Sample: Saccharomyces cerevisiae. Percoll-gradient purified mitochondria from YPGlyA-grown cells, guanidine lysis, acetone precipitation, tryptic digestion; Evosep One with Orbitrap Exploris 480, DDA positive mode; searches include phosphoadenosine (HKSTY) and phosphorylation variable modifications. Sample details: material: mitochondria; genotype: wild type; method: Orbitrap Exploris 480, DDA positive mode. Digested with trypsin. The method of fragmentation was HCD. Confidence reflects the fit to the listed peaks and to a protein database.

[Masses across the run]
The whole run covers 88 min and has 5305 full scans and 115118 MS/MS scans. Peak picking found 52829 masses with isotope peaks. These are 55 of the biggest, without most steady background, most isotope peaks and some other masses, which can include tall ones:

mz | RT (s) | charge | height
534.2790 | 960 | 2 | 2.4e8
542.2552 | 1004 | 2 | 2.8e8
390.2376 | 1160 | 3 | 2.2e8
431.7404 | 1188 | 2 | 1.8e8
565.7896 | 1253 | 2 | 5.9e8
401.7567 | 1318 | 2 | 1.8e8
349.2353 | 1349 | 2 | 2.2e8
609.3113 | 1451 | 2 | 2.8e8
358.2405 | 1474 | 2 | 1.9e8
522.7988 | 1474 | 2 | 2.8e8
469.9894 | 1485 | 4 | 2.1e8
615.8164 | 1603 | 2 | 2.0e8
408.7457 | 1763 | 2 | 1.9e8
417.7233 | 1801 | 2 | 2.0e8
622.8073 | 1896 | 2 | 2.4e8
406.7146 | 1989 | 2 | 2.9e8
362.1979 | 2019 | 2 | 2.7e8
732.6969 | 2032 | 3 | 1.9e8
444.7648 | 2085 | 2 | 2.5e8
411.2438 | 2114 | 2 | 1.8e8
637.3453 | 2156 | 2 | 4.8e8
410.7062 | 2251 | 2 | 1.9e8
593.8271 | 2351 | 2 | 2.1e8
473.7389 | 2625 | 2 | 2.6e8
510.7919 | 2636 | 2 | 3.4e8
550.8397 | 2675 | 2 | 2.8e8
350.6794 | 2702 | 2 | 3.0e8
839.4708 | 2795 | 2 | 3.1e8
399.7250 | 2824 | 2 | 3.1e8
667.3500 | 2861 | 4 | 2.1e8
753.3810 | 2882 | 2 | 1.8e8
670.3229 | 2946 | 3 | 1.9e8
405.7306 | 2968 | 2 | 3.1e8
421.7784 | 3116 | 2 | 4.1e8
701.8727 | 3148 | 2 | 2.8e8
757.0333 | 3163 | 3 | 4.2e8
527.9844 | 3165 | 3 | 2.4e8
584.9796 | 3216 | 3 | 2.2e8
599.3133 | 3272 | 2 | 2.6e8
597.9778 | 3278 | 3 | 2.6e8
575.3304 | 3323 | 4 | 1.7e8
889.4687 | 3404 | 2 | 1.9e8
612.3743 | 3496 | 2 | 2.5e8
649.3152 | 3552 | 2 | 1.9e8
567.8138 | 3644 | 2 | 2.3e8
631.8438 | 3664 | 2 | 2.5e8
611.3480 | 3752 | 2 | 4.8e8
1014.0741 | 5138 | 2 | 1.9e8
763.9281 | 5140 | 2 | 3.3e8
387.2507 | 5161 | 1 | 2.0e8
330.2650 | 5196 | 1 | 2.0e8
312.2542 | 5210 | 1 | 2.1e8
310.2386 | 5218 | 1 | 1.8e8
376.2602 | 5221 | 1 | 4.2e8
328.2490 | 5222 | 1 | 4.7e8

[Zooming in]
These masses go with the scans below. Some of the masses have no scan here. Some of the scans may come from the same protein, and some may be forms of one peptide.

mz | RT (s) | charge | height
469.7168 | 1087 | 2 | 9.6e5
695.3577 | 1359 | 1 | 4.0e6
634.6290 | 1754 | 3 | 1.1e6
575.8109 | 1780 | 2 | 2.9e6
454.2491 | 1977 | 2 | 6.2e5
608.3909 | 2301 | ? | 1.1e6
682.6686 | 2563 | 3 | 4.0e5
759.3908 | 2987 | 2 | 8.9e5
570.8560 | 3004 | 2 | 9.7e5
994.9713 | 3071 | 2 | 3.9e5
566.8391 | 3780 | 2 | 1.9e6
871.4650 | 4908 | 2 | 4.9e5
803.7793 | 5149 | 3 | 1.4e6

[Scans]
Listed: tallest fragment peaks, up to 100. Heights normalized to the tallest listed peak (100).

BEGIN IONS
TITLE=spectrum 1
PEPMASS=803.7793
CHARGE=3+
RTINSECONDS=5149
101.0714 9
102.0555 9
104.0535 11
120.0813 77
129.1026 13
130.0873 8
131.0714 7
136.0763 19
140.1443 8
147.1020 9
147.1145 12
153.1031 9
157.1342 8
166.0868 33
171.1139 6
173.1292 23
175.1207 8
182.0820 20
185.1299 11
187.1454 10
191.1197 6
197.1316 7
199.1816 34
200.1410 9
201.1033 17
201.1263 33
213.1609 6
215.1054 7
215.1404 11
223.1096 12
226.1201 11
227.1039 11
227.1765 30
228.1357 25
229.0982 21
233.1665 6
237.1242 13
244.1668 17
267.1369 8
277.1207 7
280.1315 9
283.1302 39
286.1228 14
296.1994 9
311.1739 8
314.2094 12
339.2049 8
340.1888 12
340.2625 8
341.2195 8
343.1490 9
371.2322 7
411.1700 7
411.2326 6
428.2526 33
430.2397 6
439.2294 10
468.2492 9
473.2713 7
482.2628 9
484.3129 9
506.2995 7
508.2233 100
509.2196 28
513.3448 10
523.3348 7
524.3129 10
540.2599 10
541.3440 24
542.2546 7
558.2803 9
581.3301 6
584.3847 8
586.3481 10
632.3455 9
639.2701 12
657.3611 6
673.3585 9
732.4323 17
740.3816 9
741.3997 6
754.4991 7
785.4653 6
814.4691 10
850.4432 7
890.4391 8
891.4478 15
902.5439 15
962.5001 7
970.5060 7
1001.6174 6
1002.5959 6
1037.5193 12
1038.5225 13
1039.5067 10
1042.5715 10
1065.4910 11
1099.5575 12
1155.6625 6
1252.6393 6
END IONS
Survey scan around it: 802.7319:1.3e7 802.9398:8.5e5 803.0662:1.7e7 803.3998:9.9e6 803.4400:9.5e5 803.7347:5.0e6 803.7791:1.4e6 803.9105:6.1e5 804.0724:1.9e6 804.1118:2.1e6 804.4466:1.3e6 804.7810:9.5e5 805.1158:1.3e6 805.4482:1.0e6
Ions assigned: 147.1145: y(1), 244.1668: y(2), 473.2713: y(4), 586.3481: y(5), 814.4691: y(7), 1042.5715: y(9), 1155.6625: y(10), 215.1054: b(2), 673.3585: b(6), 129.1026: y(1)-H2O, 130.0873: y(1)-NH3, 228.1357: y(4)-H2O²⁺, 341.2195: y(6)-H2O²⁺, 542.2546: b(5)-H2O, 101.0714: imm. Q, 102.0555: imm. E, 120.0813: imm. F
Suggested sequence: VDFPTIPQ[+0.9840]LEILDLDIITQPK [possible, 60%]; alternatively VDFPTIPQLEILDLDIITQPK as its M+1 isotope [unlikely, 20%]; alternatively IAIYSGASAGAVEAFVVAPFELVK [unlikely, 10%]
Protein: Mitochondrial distribution and morphology protein 34 (MDM34, P53083), if the peptide is right

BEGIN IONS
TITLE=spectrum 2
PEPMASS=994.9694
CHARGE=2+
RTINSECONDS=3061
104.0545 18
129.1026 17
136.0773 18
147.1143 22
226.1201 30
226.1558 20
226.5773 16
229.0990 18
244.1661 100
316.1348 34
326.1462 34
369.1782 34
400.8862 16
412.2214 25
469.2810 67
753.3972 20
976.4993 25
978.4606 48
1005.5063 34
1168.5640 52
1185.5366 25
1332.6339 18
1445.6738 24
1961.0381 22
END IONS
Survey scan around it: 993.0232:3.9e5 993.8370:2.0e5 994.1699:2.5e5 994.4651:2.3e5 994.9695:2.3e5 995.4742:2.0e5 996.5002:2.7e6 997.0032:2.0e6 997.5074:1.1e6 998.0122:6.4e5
Ions assigned: 147.1143: y(1), 244.1661: y(2), 469.2810: y(4), 1005.5063: y(9), 1168.5640: y(10), 1445.6738: y(12), 229.0990: b(2), 316.1348: b(3), 129.1026: y(1)-H2O, 226.1558: y(2)-H2O, 226.1201: PQ internal, 412.2214: PSLN internal, 104.0545: imm. M, 136.0773: imm. Y
Suggested sequence: MPSLNNYYSSQSFPQPK as its M+1 isotope [confident, 98%]
Protein: Mitochondrial distribution and morphology protein 34 (MDM34, P53083)

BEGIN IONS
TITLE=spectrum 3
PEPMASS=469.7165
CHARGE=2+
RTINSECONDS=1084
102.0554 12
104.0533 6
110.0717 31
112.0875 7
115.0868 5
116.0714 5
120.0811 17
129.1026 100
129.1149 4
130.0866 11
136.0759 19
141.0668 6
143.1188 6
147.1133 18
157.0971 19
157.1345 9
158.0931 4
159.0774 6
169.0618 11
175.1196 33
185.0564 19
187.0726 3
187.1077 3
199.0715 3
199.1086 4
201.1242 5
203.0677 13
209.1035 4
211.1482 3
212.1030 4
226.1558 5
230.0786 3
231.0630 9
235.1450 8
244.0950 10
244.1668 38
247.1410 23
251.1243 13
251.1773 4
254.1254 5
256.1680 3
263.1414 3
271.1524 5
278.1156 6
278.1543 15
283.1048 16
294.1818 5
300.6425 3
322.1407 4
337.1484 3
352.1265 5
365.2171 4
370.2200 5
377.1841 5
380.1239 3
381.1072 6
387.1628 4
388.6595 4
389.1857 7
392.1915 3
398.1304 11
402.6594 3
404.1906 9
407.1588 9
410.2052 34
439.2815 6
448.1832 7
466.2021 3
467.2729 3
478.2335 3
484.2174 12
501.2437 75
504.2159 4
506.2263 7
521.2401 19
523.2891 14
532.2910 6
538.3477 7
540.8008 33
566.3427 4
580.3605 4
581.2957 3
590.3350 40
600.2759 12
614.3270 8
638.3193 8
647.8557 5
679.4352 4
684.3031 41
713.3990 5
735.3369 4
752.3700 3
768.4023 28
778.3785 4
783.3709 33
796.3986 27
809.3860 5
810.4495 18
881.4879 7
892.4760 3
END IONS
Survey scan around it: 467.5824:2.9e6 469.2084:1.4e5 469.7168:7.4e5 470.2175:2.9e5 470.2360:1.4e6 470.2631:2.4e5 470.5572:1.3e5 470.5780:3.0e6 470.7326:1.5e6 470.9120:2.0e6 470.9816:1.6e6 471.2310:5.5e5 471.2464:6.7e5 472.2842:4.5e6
Ions assigned: 147.1133: y(1), 523.2891: y(4), 638.3193: y(5), 752.3700: y(7), 809.3860: y(8), 187.0726: b(2), 244.0950: b(3), 129.1026: y(1)-H2O, 130.0866: y(1)-NH3, 735.3369: y(7)-NH3, 169.0618: b(2)-H2O, 283.1048: b(4)-H2O, 398.1304: b(5)-H2O, 102.0554: a(1), 159.0774: a(2), 136.0759: imm. Y
Suggested sequence: EGGGN[+0.9840]NVYK [likely, 80%]
Protein: Glutathione synthetase GSH2 (GSH2, Q08220), if the peptide is right

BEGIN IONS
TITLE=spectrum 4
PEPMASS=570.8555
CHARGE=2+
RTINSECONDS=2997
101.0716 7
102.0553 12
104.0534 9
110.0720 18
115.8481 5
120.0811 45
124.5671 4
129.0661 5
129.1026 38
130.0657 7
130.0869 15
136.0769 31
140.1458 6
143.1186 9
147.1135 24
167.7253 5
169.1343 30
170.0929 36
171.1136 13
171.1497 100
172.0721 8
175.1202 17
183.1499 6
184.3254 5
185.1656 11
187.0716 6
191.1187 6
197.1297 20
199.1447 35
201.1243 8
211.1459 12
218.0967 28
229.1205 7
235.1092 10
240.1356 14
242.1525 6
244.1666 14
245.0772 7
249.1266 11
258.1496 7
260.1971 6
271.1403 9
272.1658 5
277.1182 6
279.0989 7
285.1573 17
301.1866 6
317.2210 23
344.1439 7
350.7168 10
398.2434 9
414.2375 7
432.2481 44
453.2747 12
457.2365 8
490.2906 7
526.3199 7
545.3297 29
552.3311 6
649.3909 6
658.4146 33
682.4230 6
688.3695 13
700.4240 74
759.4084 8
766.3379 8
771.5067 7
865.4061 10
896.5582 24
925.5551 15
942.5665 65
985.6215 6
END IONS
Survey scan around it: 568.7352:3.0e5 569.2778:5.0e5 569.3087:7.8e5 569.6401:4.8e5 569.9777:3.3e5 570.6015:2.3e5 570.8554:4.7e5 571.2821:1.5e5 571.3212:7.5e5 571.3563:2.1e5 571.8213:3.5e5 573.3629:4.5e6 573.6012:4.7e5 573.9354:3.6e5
Ions assigned: 147.1135: y(1), 260.1971: y(2), 317.2210: y(3), 432.2481: y(4), 545.3297: y(5), 658.4146: y(6), 771.5067: y(7), 942.5665: y(9), 199.1447: b(2), 129.1026: y(1)-H2O, 130.0869: y(1)-NH3, 414.2375: y(4)-H2O, 171.1497: a(2), 271.1403: VGN internal, 285.1573: GNI internal, 398.2434: GNII internal
Suggested sequence: VVGNIILN[+0.9840]GIK [confident, 99%]
Protein: Mitofusin FZO1 (FZO1, P38297)

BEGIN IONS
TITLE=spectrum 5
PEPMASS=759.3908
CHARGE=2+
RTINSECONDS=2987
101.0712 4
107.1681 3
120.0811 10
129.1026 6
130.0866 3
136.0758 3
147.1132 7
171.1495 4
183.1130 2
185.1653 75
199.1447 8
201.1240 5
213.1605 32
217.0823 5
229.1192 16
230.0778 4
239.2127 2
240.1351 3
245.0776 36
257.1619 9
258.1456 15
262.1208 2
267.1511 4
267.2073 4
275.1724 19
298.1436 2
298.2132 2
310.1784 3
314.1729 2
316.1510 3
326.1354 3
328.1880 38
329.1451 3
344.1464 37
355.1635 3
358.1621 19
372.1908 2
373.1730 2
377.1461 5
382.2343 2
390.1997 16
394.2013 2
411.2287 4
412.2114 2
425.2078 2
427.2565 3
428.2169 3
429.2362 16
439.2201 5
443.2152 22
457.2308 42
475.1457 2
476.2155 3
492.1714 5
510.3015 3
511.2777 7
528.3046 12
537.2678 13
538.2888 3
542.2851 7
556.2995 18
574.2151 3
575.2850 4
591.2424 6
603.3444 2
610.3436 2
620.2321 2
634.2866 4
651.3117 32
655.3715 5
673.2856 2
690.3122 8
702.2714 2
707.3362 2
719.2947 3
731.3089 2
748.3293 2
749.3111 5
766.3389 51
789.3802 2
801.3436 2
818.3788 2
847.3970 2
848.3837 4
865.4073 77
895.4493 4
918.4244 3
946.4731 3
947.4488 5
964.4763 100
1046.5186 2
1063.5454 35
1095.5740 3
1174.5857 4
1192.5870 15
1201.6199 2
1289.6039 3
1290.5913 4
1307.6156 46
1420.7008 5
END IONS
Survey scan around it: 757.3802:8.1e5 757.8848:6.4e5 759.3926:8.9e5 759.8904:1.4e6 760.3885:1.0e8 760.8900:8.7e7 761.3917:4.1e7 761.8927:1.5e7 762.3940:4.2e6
Ions assigned: 147.1132: y(1), 275.1724: y(2), 603.3444: y(6), 895.4493: y(8), 1095.5740: y(10), 129.1026: y(1)-H2O, 130.0866: y(1)-NH3, 257.1619: y(2)-H2O, 258.1456: y(2)-NH3, 528.3046: y(5)-H2O, 439.2201: y(8)-H2O²⁺, 267.1511: a(2), 101.0712: imm. Q, 120.0811: imm. F, 136.0758: imm. Y
Suggested sequence: FFQSLYEGTVAQK [probable, 90%]
Protein: Mitofusin FZO1 (FZO1, P38297)

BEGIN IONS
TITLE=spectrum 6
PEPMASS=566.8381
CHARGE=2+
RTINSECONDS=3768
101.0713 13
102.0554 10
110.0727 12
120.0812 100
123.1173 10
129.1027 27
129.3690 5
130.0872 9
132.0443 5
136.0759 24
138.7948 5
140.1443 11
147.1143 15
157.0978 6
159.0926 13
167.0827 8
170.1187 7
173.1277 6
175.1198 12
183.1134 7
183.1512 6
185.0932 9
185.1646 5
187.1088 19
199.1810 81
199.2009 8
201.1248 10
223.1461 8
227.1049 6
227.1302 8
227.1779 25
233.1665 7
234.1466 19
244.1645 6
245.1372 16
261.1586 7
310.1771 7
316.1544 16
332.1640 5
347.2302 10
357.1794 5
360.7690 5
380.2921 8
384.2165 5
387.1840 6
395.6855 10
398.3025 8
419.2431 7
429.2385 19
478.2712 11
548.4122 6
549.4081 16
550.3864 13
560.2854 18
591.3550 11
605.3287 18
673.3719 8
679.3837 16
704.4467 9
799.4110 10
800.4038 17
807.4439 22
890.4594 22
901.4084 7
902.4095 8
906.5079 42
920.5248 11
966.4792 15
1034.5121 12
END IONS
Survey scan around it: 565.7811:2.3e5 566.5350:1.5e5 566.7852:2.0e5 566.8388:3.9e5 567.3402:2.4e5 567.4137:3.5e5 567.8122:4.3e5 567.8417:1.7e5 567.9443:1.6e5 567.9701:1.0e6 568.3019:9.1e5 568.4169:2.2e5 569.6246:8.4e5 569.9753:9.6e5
Ions assigned: 147.1143: y(1), 234.1466: y(2), 347.2302: y(3), 478.2712: y(4), 591.3550: y(5), 704.4467: y(6), 906.5079: y(8), 227.1779: b(2), 429.2385: b(4), 129.1027: y(1)-H2O, 130.0872: y(1)-NH3, 199.1810: a(2), 316.1544: LSD internal
Suggested sequence: LLSDIIMISK [confident, 99%]
Protein: Mitofusin FZO1 (FZO1, P38297)

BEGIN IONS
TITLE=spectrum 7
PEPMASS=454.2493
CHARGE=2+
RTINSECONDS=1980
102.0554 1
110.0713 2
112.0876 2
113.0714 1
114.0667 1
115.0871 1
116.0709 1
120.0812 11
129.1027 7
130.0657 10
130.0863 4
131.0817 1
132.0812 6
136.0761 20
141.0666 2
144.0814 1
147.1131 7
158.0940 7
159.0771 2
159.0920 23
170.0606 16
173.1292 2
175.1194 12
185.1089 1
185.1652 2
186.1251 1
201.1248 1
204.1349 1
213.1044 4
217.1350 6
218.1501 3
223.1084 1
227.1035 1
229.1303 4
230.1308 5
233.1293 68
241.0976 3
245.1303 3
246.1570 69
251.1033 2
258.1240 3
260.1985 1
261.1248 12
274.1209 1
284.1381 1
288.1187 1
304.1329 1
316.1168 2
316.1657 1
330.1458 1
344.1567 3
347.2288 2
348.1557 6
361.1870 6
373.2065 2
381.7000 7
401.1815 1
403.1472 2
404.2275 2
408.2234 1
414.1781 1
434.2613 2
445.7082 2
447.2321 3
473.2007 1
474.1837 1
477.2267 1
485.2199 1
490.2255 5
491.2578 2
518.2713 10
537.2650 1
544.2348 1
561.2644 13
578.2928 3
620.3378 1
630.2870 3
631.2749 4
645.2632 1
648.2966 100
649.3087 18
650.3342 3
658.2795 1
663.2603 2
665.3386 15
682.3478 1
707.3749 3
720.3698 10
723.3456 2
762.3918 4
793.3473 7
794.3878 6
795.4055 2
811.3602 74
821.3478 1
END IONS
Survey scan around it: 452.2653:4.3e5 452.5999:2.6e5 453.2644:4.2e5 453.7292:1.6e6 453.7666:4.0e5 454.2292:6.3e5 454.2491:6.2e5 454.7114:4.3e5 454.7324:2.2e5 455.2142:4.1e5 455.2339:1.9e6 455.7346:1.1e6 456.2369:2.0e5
Ions assigned: 147.1131: y(1), 260.1985: y(2), 347.2288: y(3), 434.2613: y(4), 620.3378: y(5), 707.3749: y(6), 201.1248: b(2), 561.2644: b(5), 648.2966: b(6), 129.1027: y(1)-H2O, 130.0863: y(1)-NH3, 630.2870: b(6)-H2O, 173.1292: a(2), 159.0920: imm. W
Suggested sequence: LSSWSSLK [confident, 99%]
Protein: Mitofusin FZO1 (FZO1, P38297)
Apparently also in the isolation window: FPFAANSR [z=2] - 175.1194: y(1), 245.1303: b(2), 447.2321: y(4), 518.2713: y(5), 665.3386: y(6), 762.3918: y(7)

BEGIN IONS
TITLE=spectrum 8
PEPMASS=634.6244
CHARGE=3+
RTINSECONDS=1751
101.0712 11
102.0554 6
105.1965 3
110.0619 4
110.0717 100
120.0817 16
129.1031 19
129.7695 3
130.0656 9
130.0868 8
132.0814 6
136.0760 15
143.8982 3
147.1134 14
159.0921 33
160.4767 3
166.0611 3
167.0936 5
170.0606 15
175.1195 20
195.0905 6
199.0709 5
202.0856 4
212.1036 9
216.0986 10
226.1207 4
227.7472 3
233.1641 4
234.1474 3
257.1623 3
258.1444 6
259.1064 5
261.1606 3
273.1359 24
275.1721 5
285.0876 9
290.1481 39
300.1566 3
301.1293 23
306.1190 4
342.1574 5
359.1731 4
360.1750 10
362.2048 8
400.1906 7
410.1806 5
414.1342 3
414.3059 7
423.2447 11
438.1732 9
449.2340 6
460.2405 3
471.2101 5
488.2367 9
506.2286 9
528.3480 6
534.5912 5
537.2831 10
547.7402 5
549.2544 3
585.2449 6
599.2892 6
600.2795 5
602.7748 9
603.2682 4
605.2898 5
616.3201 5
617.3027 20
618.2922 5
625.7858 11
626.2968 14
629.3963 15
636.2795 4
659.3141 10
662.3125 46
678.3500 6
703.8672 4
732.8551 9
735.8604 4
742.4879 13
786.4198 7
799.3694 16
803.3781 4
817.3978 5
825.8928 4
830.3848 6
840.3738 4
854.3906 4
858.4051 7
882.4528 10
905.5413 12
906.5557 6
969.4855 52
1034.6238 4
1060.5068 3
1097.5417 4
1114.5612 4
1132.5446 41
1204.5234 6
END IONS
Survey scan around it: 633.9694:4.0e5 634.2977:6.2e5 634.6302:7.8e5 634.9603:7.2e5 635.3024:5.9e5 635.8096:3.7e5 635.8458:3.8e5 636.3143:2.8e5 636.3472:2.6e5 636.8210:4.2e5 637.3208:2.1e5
Ions assigned: 175.1195: y(1), 290.1481: y(2), 506.2286: y(4), 605.2898: y(5), 662.3125: y(6), 799.3694: y(7), 400.1906: y(7)²⁺, 1204.5234: y(11), 602.7748: y(11)²⁺, 659.3141: y(12)²⁺, 732.8551: y(13)²⁺, 534.5912: y(14)³⁺, 438.1732: b(4), 585.2449: b(5), 216.0986: a(2), 410.1806: a(4), 258.1444: LGS internal, 259.1064: GSN internal, 342.1574: GHF internal, 102.0554: imm. E, 110.0717: imm. H, 120.0817: imm. F
Suggested sequence: NEGHFLGSNFHGVTDDR [confident, 99%]
Protein: Mitofusin FZO1 (FZO1, P38297)
Apparently also in the isolation window: HYSTFPQSFR [z=2] - 301.1293: b(2), 537.2831: y(4), 636.2795: b(5), 882.4528: y(7), 969.4855: y(8), 1132.5446: y(9)

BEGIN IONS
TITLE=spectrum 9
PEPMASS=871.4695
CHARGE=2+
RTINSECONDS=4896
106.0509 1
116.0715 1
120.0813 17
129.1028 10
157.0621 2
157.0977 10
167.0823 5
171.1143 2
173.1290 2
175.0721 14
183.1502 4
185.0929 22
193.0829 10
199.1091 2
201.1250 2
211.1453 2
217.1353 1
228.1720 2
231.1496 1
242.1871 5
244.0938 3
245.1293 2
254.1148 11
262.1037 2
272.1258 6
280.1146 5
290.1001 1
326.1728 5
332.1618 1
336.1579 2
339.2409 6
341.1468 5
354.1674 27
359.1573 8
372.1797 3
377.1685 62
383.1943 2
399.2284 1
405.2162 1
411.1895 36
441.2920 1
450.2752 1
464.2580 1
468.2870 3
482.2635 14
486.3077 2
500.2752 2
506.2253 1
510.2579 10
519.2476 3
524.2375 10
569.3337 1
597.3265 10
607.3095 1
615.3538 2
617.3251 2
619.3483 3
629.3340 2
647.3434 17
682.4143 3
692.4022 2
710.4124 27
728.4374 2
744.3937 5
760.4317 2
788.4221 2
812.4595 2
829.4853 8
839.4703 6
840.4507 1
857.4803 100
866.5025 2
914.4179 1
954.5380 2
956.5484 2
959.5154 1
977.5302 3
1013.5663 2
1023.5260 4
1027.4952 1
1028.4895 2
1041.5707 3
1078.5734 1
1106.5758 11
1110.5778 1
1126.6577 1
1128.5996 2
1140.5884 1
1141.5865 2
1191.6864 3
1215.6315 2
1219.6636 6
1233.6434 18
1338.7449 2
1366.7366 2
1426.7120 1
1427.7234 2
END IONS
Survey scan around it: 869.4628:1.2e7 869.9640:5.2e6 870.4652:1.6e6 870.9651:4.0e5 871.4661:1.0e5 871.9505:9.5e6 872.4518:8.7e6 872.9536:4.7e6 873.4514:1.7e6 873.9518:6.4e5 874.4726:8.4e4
Ions assigned: no ion series assigned
Suggested sequence: unidentified

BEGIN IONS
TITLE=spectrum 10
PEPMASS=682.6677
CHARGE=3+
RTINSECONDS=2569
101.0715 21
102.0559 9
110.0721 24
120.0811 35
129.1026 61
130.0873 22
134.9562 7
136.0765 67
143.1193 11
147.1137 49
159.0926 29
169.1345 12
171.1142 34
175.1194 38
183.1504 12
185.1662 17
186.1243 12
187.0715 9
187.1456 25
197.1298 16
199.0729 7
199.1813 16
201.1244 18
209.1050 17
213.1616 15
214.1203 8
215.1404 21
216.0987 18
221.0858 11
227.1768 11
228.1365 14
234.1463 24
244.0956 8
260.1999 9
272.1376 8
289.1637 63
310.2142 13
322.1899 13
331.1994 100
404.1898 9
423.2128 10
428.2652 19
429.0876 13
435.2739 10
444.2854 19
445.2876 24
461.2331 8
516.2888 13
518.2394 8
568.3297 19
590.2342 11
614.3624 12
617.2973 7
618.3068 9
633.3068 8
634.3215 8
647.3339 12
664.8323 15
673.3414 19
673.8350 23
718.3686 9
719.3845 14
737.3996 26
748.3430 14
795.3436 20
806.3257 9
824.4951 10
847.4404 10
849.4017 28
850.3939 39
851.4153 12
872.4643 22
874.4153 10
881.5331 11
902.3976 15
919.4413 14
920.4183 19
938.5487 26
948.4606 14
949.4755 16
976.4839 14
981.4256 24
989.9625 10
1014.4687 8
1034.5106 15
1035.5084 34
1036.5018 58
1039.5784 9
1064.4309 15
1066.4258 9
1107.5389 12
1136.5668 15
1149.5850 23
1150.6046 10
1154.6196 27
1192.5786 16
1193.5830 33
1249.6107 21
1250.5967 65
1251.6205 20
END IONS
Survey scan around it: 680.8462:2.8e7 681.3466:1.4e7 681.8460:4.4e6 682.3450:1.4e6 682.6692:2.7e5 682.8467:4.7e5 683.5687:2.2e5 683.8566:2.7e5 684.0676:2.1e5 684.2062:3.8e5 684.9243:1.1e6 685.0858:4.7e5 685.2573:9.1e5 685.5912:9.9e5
Ions assigned: 175.1194: y(1), 289.1637: y(2), 404.1898: y(3), 518.2394: y(4), 795.3436: y(6), 981.4256: y(7), 209.1050: b(2), 322.1899: b(3), 435.2739: b(4), 737.3996: b(7), 272.1376: y(2)-NH3, 719.3845: b(7)-H2O, 101.0715: imm. Q, 110.0721: imm. H, 136.0765: imm. Y, 159.0926: imm. W
Suggested sequence: AHLISSQLSQWNYNN[+0.9840]NR [confident, 98%]
Protein: Mitofusin FZO1 (FZO1, P38297)

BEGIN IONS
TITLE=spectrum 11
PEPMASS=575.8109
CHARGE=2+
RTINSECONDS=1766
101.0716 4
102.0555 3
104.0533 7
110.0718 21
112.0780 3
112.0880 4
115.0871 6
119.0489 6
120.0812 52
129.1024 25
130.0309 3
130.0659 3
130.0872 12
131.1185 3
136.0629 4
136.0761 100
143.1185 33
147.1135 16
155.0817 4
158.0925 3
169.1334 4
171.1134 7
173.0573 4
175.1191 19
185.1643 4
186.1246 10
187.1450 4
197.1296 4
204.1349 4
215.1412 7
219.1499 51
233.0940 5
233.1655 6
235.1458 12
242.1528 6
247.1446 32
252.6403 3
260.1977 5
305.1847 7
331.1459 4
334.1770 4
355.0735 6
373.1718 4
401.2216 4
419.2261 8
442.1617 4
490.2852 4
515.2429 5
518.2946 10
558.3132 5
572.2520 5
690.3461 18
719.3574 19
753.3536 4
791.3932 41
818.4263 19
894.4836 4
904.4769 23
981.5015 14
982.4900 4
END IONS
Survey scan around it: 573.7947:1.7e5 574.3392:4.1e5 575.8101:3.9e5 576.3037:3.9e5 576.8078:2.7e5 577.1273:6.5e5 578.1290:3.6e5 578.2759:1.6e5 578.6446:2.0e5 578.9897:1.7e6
Ions assigned: 147.1135: y(1), 204.1349: y(2), 305.1847: y(3), 419.2261: y(4), 690.3461: y(7), 791.3932: y(8), 904.4769: y(9), 247.1446: b(2), 518.2946: b(5), 129.1024: y(1)-H2O, 130.0872: y(1)-NH3, 186.1246: y(2)-H2O, 219.1499: a(2), 373.1718: TGDV internal, 120.0812: imm. F
Suggested sequence: VFITGDVNTGK [confident, 99%]
Protein: Mitofusin FZO1 (FZO1, P38297)

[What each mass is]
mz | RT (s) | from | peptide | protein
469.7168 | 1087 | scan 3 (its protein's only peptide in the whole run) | EGGGN[+0.9840]NVYK (uncertain) | GSH2, if the peptide is right (rests on one peptide)
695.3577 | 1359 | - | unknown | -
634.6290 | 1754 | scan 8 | NEGHFLGSNFHGVTDDR | FZO1
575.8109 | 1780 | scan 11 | VFITGDVNTGK | FZO1
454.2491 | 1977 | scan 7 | LSSWSSLK | FZO1
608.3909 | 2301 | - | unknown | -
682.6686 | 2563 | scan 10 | AHLISSQLSQWNYNN[+0.9840]NR | FZO1
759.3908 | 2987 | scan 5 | FFQSLYEGTVAQK | FZO1
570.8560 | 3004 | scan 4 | VVGNIILN[+0.9840]GIK | FZO1
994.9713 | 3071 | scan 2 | MPSLNNYYSSQSFPQPK as its M+1 isotope | MDM34
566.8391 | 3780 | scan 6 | LLSDIIMISK | FZO1
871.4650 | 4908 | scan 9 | unknown | -
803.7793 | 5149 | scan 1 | VDFPTIPQ[+0.9840]LEILDLDIITQPK (uncertain) | MDM34, if the peptide is right

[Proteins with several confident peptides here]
- Scans 4, 5, 6, 7, 8, 10 and 11: 7 peptides of Mitofusin FZO1 (FZO1, P38297). These scans cover residues 38-54, 80-96, 190-200, 475-484, 717-735 and 832-844 of its 855 residues.